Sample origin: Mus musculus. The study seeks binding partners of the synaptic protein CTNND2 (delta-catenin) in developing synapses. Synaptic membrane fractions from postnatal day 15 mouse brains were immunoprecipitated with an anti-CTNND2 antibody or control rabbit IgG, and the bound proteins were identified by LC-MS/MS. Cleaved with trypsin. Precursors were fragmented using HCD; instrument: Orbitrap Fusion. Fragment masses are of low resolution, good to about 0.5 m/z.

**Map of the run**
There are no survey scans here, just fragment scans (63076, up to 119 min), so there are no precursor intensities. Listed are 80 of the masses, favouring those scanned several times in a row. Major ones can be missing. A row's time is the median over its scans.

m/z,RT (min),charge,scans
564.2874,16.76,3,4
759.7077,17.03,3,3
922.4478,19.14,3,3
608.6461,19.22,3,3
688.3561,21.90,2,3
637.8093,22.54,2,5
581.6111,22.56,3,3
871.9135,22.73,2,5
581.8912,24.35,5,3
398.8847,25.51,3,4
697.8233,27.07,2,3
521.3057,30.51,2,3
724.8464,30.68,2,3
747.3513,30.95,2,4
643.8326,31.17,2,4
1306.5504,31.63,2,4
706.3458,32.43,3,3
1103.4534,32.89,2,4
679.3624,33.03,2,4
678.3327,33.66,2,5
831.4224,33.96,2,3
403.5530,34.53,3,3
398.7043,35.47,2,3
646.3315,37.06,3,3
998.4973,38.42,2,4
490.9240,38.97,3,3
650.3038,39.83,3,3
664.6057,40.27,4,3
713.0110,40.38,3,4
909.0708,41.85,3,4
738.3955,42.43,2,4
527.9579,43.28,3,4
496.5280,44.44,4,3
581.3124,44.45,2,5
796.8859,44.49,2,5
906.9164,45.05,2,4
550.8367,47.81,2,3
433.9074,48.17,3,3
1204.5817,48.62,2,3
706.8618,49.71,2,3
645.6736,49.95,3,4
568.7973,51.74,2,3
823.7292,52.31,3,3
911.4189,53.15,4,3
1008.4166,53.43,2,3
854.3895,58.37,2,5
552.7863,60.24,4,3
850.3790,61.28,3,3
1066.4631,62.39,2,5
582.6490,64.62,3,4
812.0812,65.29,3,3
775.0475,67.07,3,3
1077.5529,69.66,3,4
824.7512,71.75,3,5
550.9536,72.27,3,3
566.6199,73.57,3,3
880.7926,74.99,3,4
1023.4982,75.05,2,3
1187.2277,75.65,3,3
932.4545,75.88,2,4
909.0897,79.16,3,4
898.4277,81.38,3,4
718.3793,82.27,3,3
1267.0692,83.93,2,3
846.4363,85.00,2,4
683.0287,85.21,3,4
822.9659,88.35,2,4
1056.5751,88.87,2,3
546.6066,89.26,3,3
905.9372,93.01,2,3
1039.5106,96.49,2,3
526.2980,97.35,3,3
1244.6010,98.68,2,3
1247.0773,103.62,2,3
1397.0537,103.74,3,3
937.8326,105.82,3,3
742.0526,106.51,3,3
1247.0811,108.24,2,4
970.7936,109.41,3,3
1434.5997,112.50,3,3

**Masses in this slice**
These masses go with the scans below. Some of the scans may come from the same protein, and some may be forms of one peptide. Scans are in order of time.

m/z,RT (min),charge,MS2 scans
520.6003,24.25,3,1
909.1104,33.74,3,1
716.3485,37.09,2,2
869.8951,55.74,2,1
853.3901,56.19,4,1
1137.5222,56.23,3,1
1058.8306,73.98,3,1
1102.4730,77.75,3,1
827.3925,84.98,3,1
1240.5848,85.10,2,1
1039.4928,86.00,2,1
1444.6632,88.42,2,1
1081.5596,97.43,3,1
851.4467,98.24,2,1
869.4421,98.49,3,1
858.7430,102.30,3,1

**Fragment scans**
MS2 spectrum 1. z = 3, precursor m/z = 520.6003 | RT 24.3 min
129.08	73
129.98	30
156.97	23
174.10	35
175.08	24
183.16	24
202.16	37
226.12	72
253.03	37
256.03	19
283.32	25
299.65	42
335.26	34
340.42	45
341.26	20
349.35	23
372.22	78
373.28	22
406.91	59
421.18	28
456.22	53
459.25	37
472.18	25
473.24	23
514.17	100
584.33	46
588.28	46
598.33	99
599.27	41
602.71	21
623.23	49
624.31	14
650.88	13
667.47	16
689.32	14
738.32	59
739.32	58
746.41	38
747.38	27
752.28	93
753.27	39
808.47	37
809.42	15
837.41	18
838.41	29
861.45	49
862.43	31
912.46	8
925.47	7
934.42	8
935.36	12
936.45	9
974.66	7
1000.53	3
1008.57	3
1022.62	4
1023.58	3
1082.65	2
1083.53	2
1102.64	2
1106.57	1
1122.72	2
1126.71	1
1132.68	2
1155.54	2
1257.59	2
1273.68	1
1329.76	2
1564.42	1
Peptide candidates:
1) DHPAMAEPLPEPKK	0.95
Protein: Ras/Rap GTPase-activating protein SynGAP (Syngap1, F6SEU4)
Explained peaks: 129.08 y1-H2O, 253.03 b2, 299.65 y5²⁺, 372.22 y3, 373.28 y3 isotope, 421.18 b4, 472.18 b13³⁺, 598.33 y5, 599.27 y5 isotope, 623.23 b6, 624.31 b6 isotope, 752.28 b7, 753.27 b7 isotope, 808.47 y7, 809.42 y7 isotope, 934.42 a9, 1008.57 y9

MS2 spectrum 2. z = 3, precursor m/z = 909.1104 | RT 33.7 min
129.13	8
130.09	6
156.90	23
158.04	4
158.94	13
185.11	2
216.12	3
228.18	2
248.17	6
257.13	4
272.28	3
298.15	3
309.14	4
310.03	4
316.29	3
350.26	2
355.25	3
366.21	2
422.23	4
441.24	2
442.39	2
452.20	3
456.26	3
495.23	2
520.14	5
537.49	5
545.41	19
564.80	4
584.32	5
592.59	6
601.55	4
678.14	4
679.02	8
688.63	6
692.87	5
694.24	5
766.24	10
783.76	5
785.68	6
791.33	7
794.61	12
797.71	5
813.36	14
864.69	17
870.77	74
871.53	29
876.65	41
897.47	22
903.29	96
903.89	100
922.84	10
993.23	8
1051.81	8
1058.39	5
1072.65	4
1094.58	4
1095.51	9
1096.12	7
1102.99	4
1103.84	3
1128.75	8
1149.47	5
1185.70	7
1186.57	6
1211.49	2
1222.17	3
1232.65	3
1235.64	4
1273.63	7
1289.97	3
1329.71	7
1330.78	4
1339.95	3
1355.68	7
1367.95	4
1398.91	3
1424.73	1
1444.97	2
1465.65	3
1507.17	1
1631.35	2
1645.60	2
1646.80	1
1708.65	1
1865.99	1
Peptide candidates:
1) QQS(+79.97)LSKEGSIGGSGGSGGGGGGGLKPSITK	0.90
2) QQSLS(+79.97)KEGSIGGSGGSGGGGGGGLKPSITK	0.05
Positional isomers that this scan does not fully resolve.
Protein: Ras/Rap GTPase-activating protein SynGAP (Syngap1, F6SEU4)
Explained peaks, assuming the first: 248.17 y2, 257.13 b2, 441.24 b7²⁺, 520.14 b4-NH3, 545.41 y5, 694.24 y17²⁺, 766.24 y19²⁺, 794.61 y20²⁺, 864.69 b21-H3PO4²⁺, 876.65 precursor-H3PO4³⁺, 903.29 precursor-H2O³⁺, 922.84 y23²⁺, 1051.81 y25²⁺, 1095.51 y26²⁺, 1128.75 y13, 1185.70 y14, 1186.57 y14 isotope, 1329.71 y16, 1330.78 y16 isotope, 1355.68 b15-H3PO4

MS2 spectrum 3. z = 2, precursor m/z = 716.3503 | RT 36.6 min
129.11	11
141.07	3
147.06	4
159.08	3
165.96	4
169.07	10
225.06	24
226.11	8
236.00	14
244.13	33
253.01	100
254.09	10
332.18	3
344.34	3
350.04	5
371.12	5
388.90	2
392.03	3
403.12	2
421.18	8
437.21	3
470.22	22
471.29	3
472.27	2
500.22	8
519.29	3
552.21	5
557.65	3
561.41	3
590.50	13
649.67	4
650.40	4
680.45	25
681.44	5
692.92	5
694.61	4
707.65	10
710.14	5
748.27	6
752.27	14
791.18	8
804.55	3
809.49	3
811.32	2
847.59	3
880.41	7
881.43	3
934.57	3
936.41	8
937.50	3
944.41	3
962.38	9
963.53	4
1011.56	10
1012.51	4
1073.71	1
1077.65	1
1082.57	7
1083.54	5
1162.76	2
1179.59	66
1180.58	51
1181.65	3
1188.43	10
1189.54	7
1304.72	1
Against scan 1, this peptide measures about 128.09 Da lighter. Recurring here: that scan's b2, b4 and b7. Moved by the same mass: that scan's y3 to 244.13 (y2 here), y5 to 470.22 (y4 here), y7 to 680.45 (y6 here), y9 to 880.41 (y8 here).
Peptide candidates:
1) DHPAMAEPLPEPK	0.99
Protein: Ras/Rap GTPase-activating protein SynGAP (Syngap1, F6SEU4)
Explained peaks: 129.11 y1-H2O, 147.06 y1, 225.06 a2, 236.00 b2-NH3, 244.13 y2, 253.01 b2, 332.18 b3-H2O, 350.04 b3, 403.12 b4-H2O, 421.18 b4, 470.22 y4, 471.29 y4 isotope, 552.21 b5, 590.50 y11²⁺, 680.45 y6, 681.44 y6 isotope, 752.27 b7, 809.49 y7, 880.41 y8, 881.43 y8 isotope, 944.41 b9-H2O, 962.38 b9, 963.53 b9 isotope, 1011.56 y9, 1012.51 y9 isotope, 1082.57 y10, 1083.54 y10 isotope, 1179.59 y11, 1180.58 y11 isotope, 1188.43 b11, 1189.54 b11 isotope

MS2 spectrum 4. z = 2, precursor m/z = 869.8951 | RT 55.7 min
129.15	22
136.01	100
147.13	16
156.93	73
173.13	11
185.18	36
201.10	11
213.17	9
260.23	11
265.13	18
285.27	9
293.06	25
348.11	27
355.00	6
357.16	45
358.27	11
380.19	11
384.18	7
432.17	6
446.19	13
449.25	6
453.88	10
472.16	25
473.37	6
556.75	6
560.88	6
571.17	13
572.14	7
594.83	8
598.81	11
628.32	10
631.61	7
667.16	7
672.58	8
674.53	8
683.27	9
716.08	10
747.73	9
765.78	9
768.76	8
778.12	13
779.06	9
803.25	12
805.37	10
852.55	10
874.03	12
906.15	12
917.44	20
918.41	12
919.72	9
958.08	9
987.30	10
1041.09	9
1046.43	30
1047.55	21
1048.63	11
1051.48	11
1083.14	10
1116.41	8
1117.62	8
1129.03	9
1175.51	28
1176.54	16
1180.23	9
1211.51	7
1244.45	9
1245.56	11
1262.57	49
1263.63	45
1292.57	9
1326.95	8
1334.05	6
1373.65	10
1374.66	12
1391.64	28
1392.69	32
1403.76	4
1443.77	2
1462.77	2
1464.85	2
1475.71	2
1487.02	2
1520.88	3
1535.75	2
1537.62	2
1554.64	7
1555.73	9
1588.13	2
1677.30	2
Peptide candidates:
1) ALYESEENCEVDPIK	0.99
Protein: Ras/Rap GTPase-activating protein SynGAP (Syngap1, F6SEU4)
Explained peaks: 129.15 y1-H2O, 136.01 Y immonium, 147.13 y1, 156.93 a2, 185.18 b2, 260.23 y2, 348.11 b3, 357.16 y3, 358.27 y3 isotope, 449.25 a4, 472.16 y4, 683.27 y6-NH3, 778.12 y13²⁺, 803.25 y7, 917.44 y8, 1046.43 y9, 1047.55 y9 isotope, 1175.51 y10, 1176.54 y10 isotope, 1245.56 y11-NH3, 1262.57 y11, 1263.63 y11 isotope, 1373.65 y12-H2O, 1374.66 y12-NH3, 1391.64 y12, 1537.62 y13-NH3, 1554.64 y13

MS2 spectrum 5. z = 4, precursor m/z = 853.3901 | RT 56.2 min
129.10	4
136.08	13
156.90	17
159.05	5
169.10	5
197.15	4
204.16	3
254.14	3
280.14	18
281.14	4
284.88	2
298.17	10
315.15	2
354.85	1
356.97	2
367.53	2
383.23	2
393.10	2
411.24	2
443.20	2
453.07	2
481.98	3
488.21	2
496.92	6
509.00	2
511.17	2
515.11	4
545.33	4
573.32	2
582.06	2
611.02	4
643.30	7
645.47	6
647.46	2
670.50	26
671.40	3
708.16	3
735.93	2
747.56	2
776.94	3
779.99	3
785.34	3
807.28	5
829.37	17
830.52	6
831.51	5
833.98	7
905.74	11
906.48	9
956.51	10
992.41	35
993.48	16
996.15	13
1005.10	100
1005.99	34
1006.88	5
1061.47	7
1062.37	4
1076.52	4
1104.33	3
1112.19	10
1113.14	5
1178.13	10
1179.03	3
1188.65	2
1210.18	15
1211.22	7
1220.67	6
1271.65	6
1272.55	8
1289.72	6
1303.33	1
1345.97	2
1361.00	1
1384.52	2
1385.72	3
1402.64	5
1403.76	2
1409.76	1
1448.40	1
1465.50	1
Peptide candidates:
1) HFTEQWYPVTLPTGSGGSGGMGSGGGGGSGGGSGGKGK	0.99
Protein: Ras/Rap GTPase-activating protein SynGAP (Syngap1, F6SEU4)
Explained peaks: 129.10 y1-H2O, 136.08 Y immonium, 159.05 W immonium, 204.16 y2, 481.98 y13²⁺, 496.92 b7²⁺, 545.33 b8²⁺, 611.02 y17²⁺, 643.30 b5, 645.47 b10²⁺, 647.46 y8, 670.50 y27³⁺, 776.94 y21²⁺, 829.37 b6, 833.98 y23²⁺, 905.74 y12 or y25²⁺, 956.51 y26²⁺, 992.41 b7, 993.48 b7 isotope, 996.15 y27-H2O²⁺, 1005.10 y27²⁺, 1076.52 y15, 1112.19 y29²⁺, 1188.65 b9, 1210.18 y31²⁺, 1220.67 y17, 1271.65 b10-H2O, 1272.55 b10-NH3, 1289.72 b10, 1385.72 b11-NH3, 1402.64 b11, 1403.76 b11 isotope

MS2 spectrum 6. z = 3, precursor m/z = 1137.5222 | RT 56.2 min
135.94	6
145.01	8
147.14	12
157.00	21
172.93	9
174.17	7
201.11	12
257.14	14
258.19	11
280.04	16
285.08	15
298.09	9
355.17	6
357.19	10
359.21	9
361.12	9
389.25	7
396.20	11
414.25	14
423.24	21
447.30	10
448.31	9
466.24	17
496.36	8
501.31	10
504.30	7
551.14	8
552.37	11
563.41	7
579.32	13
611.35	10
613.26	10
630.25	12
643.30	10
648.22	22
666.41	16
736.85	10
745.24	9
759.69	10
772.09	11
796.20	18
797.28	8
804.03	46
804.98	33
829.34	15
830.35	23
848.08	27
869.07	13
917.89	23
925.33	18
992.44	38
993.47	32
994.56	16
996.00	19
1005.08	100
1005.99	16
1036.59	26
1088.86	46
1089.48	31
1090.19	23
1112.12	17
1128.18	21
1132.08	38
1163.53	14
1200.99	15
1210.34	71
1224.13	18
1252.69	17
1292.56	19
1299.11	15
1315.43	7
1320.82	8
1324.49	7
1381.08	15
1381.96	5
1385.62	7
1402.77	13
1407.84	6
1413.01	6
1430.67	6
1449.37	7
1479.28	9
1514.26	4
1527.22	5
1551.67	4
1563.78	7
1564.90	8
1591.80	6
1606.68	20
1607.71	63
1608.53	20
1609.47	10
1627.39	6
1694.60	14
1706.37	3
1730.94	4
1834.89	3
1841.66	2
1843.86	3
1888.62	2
Same neutral mass as scan 5, in a different charge state and at about the same time. Shared peaks include that scan's b5, b6, b7, b11, y27²⁺, y29²⁺ and y31²⁺.
Peptide candidates:
1) HFTEQWYPVTLPTGSGGSGGMGSGGGGGSGGGSGGKGK	0.90
Protein: Ras/Rap GTPase-activating protein SynGAP (Syngap1, F6SEU4)
Explained peaks: 135.94 Y immonium, 147.14 y1, 257.14 a2, 285.08 b2, 389.25 y4, 396.20 y10²⁺, 630.25 y8-NH3, 643.30 b5, 829.34 b6, 830.35 y11-H2O, 992.44 b7, 996.00 y27-H2O²⁺, 1005.08 y27²⁺, 1088.86 b37³⁺, 1089.48 b8, 1112.12 y29²⁺, 1163.53 y16, 1210.34 y31²⁺, 1385.62 b11-NH3, 1402.77 b11, 1430.67 b32-H2O²⁺, 1563.78 y36²⁺, 1591.80 y22-H2O

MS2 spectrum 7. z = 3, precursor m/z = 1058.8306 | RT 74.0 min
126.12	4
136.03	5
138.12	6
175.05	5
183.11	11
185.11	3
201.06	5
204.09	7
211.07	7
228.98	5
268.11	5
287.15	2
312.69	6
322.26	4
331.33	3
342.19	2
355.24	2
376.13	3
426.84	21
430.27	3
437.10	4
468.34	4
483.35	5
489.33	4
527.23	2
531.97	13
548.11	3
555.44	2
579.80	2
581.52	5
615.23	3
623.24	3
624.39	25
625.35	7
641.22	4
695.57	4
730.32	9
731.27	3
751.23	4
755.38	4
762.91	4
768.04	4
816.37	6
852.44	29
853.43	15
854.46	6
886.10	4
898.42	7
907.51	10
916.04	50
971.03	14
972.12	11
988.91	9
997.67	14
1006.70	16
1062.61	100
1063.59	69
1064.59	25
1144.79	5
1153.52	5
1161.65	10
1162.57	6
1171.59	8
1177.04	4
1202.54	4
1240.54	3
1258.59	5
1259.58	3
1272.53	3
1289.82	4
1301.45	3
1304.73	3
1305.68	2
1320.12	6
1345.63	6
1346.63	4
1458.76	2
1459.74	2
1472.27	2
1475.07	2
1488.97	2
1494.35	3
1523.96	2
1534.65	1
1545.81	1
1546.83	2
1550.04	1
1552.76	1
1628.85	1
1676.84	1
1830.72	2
Peptide candidates:
1) QRGSWDSQQDGSGYESDGAVPLPMPGPVVR at M+2	0.99
Protein: Rho GTPase-activating protein 39 (Arhgap39, P59281)
Explained peaks: 136.03 Y immonium, 175.05 y1, 268.11 b2-NH3, 312.69 y6²⁺, 342.19 b3, 355.24 y3-H2O, 426.84 y8²⁺, 483.35 y9²⁺, 527.23 y5, 531.97 y10²⁺, 581.52 y11²⁺, 615.23 b5, 623.24 b11²⁺, 624.39 y6, 625.35 y6 isotope, 730.32 b6, 731.27 b6 isotope, 755.38 y7, 852.44 y8, 853.43 y8 isotope, 971.03 b18²⁺, 997.67 b19-H2O²⁺, 1006.70 b19²⁺, 1062.61 y10, 1063.59 y10 isotope, 1161.65 y11, 1162.57 y11 isotope, 1289.82 y13

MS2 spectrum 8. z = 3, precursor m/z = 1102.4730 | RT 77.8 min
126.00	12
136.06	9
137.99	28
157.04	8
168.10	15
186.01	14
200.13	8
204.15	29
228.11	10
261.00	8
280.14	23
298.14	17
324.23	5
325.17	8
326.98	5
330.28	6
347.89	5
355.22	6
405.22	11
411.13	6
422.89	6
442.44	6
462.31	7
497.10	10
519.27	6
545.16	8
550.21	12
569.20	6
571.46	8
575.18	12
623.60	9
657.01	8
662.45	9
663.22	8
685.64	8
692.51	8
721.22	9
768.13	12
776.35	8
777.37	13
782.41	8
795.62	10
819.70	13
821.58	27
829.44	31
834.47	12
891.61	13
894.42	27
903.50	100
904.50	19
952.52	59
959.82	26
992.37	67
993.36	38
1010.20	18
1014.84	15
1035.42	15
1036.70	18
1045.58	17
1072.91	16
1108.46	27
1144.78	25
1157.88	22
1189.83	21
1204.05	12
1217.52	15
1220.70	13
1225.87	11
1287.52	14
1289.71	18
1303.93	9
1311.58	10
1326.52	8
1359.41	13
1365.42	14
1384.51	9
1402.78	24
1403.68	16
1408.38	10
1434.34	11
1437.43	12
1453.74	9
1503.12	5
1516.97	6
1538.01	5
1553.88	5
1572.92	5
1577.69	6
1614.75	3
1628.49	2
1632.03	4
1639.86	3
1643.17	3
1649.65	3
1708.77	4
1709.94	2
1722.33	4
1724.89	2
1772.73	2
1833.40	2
Relative to scan 5, the neutral mass is about 105.13 Da lighter. Shared peaks include that scan's b6, b7, b10, b11 and y2. Shifted by that mass, divided by the ion's charge: that scan's y27²⁺ to 952.52 (y25²⁺ here), y31²⁺ to 1157.88 (y29²⁺ here).
Peptide candidates:
1) HFTEQWYPVTLPTGSGGS(+79.97)GGMGSGGGGGSGGGSGGK	0.50
2) HFTEQWYPVTLPTGS(+79.97)GGSGGMGSGGGGGSGGGSGGK	0.30
3) HFTEQWYPVTLPT(+79.97)GSGGSGGMGSGGGGGSGGGSGGK	0.10
4) none of these	0.10
Positional isomers that this scan does not fully resolve.
Protein: Ras/Rap GTPase-activating protein SynGAP (Syngap1, F6SEU4)
Explained peaks, assuming the first: 136.06 Y immonium, 204.15 y2, 330.28 y4-H2O, 405.22 y5, 462.31 y6, 519.27 y7, 777.37 y11, 829.44 b6, 834.47 y12, 903.50 y25-H3PO4²⁺, 952.52 y25²⁺, 992.37 b7, 993.36 b7 isotope, 1035.42 y15, 1157.88 y29²⁺, 1289.71 b10, 1402.78 b11, 1403.68 b11 isotope, 1572.92 a13, 1639.86 b14-H2O, 1708.77 y24-H3PO4, 1709.94 y24-H3PO4 isotope

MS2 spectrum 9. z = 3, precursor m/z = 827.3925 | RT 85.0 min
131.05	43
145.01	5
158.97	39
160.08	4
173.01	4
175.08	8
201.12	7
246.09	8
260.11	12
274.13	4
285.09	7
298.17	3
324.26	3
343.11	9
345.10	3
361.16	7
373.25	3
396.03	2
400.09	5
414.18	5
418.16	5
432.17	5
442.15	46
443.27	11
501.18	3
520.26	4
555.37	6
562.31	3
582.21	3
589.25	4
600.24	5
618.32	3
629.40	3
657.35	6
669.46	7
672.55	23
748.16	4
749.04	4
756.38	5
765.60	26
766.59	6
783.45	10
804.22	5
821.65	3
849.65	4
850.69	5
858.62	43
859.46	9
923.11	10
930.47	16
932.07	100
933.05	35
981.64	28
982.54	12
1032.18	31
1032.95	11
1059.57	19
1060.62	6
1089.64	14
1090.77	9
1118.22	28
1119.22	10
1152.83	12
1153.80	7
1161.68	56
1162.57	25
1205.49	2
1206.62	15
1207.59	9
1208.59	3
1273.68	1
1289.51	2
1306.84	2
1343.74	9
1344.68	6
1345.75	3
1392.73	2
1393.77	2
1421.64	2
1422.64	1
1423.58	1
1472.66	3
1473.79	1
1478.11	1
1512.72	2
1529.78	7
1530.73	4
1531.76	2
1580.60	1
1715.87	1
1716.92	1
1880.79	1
Peptide candidates:
1) SASGDTVFWGEHFEFNNLPAVR	0.99
Protein: Ras/Rap GTPase-activating protein SynGAP (Syngap1, F6SEU4)
Explained peaks: 131.05 a2, 173.01 y3²⁺, 175.08 y1, 246.09 b3, 260.11 b6²⁺, 274.13 y2, 285.09 b4-H2O, 345.10 y3, 400.09 b5-H2O, 418.16 b5, 442.15 y4, 443.27 y4 isotope, 501.18 b6-H2O, 555.37 y5, 600.24 b7-H2O, 618.32 b7, 669.46 y6, 672.55 y11²⁺, 756.38 y13-H2O²⁺, 765.60 y13²⁺, 783.45 y7, 858.62 y14²⁺, 923.11 y15-H2O²⁺, 930.47 y8, 932.07 y15²⁺, 981.64 y16²⁺, 1032.18 y17²⁺, 1059.57 y9, 1060.62 y9 isotope, 1089.64 y18²⁺, 1118.22 y19²⁺, 1161.68 y20²⁺, 1206.62 y10, 1207.59 y10 isotope, 1343.74 y11, 1344.68 y11 isotope, 1421.64 b13, 1422.64 b13 isotope, 1472.66 y12, 1473.79 y12 isotope, 1529.78 y13, 1530.73 y13 isotope, 1715.87 y14, 1716.92 y14 isotope

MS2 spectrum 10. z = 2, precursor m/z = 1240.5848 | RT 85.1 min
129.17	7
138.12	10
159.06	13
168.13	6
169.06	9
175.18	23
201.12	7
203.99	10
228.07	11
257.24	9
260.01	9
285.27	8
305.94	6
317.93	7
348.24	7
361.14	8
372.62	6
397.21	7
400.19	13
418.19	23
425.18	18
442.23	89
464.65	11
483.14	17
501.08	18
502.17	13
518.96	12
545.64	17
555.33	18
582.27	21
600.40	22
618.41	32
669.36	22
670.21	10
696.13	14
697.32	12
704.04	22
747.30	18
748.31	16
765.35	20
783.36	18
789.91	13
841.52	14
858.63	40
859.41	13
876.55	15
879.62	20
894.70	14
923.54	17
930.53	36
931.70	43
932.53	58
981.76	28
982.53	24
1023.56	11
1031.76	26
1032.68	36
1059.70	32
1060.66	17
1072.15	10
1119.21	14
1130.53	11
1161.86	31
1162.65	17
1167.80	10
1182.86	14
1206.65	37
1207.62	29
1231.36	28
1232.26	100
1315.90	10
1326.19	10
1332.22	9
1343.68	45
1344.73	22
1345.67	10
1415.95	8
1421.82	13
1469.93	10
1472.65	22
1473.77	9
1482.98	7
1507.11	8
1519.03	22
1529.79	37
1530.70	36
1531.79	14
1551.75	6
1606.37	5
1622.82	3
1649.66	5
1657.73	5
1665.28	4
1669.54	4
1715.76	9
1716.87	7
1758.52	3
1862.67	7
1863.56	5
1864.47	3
The same neutral mass as scan 9, in a different charge state and at about the same time. The peaks in common include scan 9's y10, y11, y12, y13, y14, y14²⁺, y16²⁺ and y20²⁺.
Peptide candidates:
1) SASGDTVFWGEHFEFNNLPAVR	0.99
Protein: Ras/Rap GTPase-activating protein SynGAP (Syngap1, F6SEU4)
Explained peaks: 175.18 y1, 228.07 b3-H2O, 257.24 y2-NH3, 285.27 b4-H2O, 400.19 b5-H2O, 418.19 b5, 425.18 y4-NH3, 442.23 y4, 555.33 y5, 600.40 b7-H2O, 618.41 b7, 669.36 y6, 670.21 y6 isotope, 747.30 b8-H2O, 765.35 b8, 783.36 y7, 858.63 y14²⁺, 930.53 y8, 981.76 y16²⁺, 1059.70 y9, 1060.66 y9 isotope, 1161.86 y20²⁺, 1206.65 y10, 1207.62 y10 isotope, 1343.68 y11, 1344.73 y11 isotope, 1472.65 y12, 1473.77 y12 isotope, 1529.79 y13, 1530.70 y13 isotope, 1715.76 y14, 1716.87 y14 isotope

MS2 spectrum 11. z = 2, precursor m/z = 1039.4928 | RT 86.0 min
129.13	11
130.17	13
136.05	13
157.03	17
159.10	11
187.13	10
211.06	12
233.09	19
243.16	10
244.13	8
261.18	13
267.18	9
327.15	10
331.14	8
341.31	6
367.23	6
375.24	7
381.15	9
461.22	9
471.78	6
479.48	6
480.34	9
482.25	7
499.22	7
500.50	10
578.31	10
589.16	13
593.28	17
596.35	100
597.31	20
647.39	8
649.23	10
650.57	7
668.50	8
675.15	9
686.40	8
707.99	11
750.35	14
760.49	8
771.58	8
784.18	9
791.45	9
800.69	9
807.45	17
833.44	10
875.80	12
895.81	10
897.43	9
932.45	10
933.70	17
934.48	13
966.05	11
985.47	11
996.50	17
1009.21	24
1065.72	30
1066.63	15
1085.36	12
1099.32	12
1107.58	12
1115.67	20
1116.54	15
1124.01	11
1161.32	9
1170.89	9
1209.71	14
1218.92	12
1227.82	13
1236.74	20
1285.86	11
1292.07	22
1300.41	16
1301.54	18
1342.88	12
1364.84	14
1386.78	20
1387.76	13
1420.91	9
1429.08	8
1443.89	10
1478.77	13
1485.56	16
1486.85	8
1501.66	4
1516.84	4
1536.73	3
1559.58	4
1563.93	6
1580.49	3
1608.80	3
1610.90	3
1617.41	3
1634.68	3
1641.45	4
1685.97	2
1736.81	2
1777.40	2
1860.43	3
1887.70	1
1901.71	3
Peptide candidates:
1) MYANLVTGECVWDPPAGVR	0.99
Protein: Rho GTPase-activating protein 39 (Arhgap39, P59281)
Explained peaks: 136.05 Y immonium, 157.03 y1-H2O, 159.10 W immonium, 267.18 a2, 331.14 y3, 482.25 y5-NH3, 499.22 y5, 578.31 y6-H2O, 593.28 b5, 596.35 y6, 597.31 y6 isotope, 833.44 b8-NH3, 897.43 y8, 996.50 y9, 1386.78 y13, 1387.76 y13 isotope, 1485.56 y14

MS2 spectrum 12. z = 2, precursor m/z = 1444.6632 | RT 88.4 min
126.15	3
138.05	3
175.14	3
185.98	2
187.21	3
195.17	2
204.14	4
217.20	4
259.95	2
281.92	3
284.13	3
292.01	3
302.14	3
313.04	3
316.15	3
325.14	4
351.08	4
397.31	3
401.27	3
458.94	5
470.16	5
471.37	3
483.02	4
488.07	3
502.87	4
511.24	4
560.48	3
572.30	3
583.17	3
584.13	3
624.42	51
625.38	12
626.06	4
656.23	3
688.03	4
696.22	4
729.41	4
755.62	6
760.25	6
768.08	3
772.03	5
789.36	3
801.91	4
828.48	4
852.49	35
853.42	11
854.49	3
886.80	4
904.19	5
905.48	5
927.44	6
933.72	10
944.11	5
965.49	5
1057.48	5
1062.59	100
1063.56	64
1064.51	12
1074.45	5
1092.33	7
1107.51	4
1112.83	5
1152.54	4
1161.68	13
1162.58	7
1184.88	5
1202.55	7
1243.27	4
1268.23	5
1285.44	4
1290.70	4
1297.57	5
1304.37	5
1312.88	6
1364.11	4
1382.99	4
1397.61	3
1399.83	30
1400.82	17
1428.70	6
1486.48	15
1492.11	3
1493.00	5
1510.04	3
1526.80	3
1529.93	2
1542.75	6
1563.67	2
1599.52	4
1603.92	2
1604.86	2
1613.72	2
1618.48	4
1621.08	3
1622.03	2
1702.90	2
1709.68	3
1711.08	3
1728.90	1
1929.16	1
Peptide candidates:
1) GSWDSQQDGSGYESDGAVPLPMPGPVVR	0.90
Protein: Rho GTPase-activating protein 39 (Arhgap39, P59281)
Explained peaks: 175.14 y1, 313.04 b3-H2O, 624.42 y6, 625.38 y6 isotope, 789.36 b7, 852.49 y8, 853.42 y8 isotope, 965.49 y9, 1062.59 y10, 1063.56 y10 isotope, 1161.68 y11, 1162.58 y11 isotope, 1397.61 b13, 1599.52 b15, 1603.92 y16-NH3, 1604.86 y16-NH3 isotope, 1709.68 b17-H2O

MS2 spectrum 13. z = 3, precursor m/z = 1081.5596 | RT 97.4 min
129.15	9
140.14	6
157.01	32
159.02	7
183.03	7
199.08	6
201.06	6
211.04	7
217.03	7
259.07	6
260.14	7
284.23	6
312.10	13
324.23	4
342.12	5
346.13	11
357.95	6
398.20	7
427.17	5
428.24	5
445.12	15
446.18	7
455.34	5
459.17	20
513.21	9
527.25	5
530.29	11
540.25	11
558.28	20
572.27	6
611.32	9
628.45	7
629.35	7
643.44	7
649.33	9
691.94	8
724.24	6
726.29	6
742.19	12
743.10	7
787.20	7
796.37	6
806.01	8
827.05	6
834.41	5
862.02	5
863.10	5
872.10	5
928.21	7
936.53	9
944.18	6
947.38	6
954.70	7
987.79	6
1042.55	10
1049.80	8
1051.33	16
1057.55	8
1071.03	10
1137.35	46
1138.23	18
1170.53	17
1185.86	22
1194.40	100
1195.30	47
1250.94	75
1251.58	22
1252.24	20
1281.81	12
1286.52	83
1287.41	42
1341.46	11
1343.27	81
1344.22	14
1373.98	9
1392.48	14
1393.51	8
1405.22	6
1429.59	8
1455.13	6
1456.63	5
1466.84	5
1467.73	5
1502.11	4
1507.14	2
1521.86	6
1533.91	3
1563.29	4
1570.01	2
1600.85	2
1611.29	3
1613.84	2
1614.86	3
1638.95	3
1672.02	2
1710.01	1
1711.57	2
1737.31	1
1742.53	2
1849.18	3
Peptide candidates:
1) LSEEVLALN(+0.98)GDQTEGIFRVPGDIDEVNALK	0.70
2) LSEEVLALNGDQTEGIFRVPGDIDEVNALK at M+1	0.15
3) none of these	0.15
Either deamidation, or the instrument picked a heavier isotope.
Protein: Rho GTPase-activating protein 39 (Arhgap39, P59281)
Explained peaks, assuming the first: 129.15 y1-H2O, 183.03 b2-H2O, 201.06 b2, 260.14 y2, 312.10 b3-H2O, 427.17 y4-H2O, 445.12 y4, 459.17 b4, 527.25 y5-NH3, 530.29 a5, 540.25 b5-H2O, 558.28 b5, 724.24 b7-H2O, 742.19 b7, 743.10 b7 isotope, 872.10 y16²⁺, 936.53 y17²⁺, 1051.33 y19²⁺, 1137.35 y21²⁺, 1170.53 y11, 1185.86 y22-H2O²⁺ or y22-NH3²⁺, 1194.40 y22²⁺, 1250.94 y23²⁺, 1286.52 y24²⁺, 1341.46 b25-H2O²⁺ or b25-NH3²⁺, 1343.27 y25²⁺, 1392.48 y26²⁺, 1456.63 b27²⁺, 1521.86 y28²⁺

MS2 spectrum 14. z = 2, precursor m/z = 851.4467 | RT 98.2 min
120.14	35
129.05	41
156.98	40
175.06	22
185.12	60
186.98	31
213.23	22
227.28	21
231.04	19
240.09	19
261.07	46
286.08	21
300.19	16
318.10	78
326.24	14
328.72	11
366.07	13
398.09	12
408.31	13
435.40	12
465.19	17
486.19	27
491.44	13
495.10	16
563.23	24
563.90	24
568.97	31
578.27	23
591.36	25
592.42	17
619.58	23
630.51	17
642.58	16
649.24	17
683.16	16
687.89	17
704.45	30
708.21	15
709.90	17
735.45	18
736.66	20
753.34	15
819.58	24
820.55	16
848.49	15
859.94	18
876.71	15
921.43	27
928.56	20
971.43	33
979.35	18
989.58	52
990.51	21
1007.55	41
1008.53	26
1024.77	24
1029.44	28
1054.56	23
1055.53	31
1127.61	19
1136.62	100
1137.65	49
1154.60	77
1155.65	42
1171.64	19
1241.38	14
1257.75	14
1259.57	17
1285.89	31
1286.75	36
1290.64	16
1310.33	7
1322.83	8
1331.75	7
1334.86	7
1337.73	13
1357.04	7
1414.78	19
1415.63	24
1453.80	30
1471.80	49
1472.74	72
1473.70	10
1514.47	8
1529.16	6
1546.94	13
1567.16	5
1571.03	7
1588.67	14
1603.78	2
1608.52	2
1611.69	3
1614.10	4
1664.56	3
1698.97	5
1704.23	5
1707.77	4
Peptide candidates:
1) VLIQHLDTSFMEGVL	0.99
Protein: Rho GTPase-activating protein 39 (Arhgap39, P59281)
Explained peaks: 120.14 F immonium, 185.12 a2, 213.23 b2, 231.04 y2, 326.24 b3, 591.36 b5, 704.45 b6, 819.58 b7, 820.55 b7 isotope, 989.58 b9-H2O, 1007.55 b9, 1008.53 b9 isotope, 1136.62 b10-H2O, 1137.65 b10-H2O isotope, 1154.60 b10, 1155.65 b10 isotope, 1414.78 b12, 1453.80 b13-H2O, 1471.80 b13, 1472.74 y13-NH3, 1473.70 y13-NH3 isotope

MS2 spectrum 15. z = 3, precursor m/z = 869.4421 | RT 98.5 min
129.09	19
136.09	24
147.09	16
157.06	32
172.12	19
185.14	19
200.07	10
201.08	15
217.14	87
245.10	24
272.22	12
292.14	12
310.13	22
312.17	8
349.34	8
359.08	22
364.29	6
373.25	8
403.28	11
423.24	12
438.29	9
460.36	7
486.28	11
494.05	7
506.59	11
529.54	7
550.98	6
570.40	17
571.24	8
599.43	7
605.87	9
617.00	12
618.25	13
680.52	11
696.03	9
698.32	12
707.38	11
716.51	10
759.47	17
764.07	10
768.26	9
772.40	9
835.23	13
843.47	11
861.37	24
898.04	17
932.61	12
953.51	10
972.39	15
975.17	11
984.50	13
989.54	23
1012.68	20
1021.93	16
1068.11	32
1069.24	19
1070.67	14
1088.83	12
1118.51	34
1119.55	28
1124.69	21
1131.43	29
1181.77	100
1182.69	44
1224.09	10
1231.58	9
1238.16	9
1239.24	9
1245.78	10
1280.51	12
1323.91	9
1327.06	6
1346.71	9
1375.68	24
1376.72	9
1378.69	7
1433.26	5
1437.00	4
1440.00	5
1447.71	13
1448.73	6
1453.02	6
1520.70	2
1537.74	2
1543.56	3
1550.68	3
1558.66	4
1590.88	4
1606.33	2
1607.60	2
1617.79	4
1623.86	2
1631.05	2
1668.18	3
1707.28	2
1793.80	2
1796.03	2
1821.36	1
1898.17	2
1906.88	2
Peptide candidates:
1) MINLMRPGVFTDIEQYQFLYK	0.99
Protein: Receptor-type tyrosine-protein phosphatase zeta (Ptprz1, B9EKR1)
Explained peaks: 129.09 y1-H2O, 136.09 Y immonium, 147.09 y1, 217.14 a2, 245.10 b2, 292.14 y2-H2O, 310.13 y2, 359.08 b3, 423.24 y3, 570.40 y4, 571.24 y4 isotope, 698.32 y5, 759.47 b6, 843.47 y6-H2O, 861.37 y6, 972.39 y7-NH3, 984.50 a9, 989.54 y7, 1012.68 b9, 1068.11 y17²⁺, 1118.51 y8, 1119.55 y8 isotope, 1124.69 y18²⁺, 1181.77 y19²⁺, 1231.58 y9, 1238.16 y20²⁺, 1346.71 y10, 1375.68 b12, 1376.72 b12 isotope, 1447.71 y11, 1448.73 y11 isotope, 1617.79 b14

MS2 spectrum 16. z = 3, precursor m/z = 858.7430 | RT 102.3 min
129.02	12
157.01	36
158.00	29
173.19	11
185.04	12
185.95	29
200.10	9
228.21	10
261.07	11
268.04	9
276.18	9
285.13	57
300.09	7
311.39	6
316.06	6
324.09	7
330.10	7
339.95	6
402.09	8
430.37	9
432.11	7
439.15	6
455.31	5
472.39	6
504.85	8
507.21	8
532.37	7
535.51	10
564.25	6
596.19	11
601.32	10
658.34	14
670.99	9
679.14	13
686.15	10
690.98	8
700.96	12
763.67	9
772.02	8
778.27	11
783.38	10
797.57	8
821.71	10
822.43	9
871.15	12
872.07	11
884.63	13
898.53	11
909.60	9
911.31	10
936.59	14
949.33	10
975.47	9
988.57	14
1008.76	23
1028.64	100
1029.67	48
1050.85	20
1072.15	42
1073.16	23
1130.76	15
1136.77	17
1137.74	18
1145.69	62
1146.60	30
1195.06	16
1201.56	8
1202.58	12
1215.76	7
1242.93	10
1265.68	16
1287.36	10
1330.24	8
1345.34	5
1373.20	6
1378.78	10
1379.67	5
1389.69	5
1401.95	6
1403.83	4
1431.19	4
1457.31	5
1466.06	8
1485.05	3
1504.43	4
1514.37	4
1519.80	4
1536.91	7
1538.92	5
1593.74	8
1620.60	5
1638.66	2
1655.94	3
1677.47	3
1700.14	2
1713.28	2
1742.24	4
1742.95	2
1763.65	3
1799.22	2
Peptide candidates:
1) NAVFSPSMFGSALQEVMSMQKER	0.99
Protein: Rho GTPase-activating protein 39 (Arhgap39, P59281)
Explained peaks: 157.01 y1-H2O, 185.95 b2, 285.13 b3, 455.31 y7²⁺, 504.85 y8²⁺, 778.27 y6, 797.57 y14²⁺, 871.15 y15²⁺, 909.60 y7, 936.59 y16²⁺, 1008.76 y8, 1028.64 y18²⁺, 1072.15 y19²⁺ or b20²⁺, 1137.74 y9, 1145.69 y20²⁺, 1195.06 y21²⁺, 1265.68 y10, 1378.78 y11, 1379.67 y11 isotope, 1519.80 y13-NH3, 1536.91 y13, 1593.74 y14

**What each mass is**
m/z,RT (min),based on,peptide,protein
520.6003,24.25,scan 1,DHPAMAEPLPEPKK,Syngap1
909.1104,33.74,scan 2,QQS(+79.97)LSKEGSIGGSGGSGGGGGGGLKPSITK (site uncertain),Syngap1
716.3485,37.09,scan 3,DHPAMAEPLPEPK,Syngap1
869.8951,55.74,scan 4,ALYESEENCEVDPIK,Syngap1
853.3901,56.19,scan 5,HFTEQWYPVTLPTGSGGSGGMGSGGGGGSGGGSGGKGK,Syngap1
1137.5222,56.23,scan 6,HFTEQWYPVTLPTGSGGSGGMGSGGGGGSGGGSGGKGK,Syngap1
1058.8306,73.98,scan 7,QRGSWDSQQDGSGYESDGAVPLPMPGPVVR at M+2,Arhgap39
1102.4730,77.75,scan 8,HFTEQWYPVTLPTGSGGS(+79.97)GGMGSGGGGGSGGGSGGK (site uncertain),Syngap1
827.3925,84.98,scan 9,SASGDTVFWGEHFEFNNLPAVR,Syngap1
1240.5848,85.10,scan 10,SASGDTVFWGEHFEFNNLPAVR,Syngap1
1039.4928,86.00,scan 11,MYANLVTGECVWDPPAGVR,Arhgap39
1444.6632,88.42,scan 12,GSWDSQQDGSGYESDGAVPLPMPGPVVR,Arhgap39
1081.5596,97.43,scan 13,LSEEVLALN(+0.98)GDQTEGIFRVPGDIDEVNALK (uncertain),Arhgap39
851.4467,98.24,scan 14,VLIQHLDTSFMEGVL,Arhgap39
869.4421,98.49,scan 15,MINLMRPGVFTDIEQYQFLYK,Ptprz1
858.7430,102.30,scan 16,NAVFSPSMFGSALQEVMSMQKER,Arhgap39

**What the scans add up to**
- Scans 1, 2, 3, 4, 5, 6, 8, 9 and 10: 7 peptides of Ras/Rap GTPase-activating protein SynGAP (Syngap1, F6SEU4). These scans cover residues 300-321, 357-394, 516-530, 1103-1132 and 1273-1286 of its 1340 residues.
- Scans 7, 11, 12, 13, 14 and 16: 6 peptides of Rho GTPase-activating protein 39 (Arhgap39, P59281). These scans cover residues 42-60, 565-594, 904-926, 939-968 and 1093-1107 of its 1107 residues.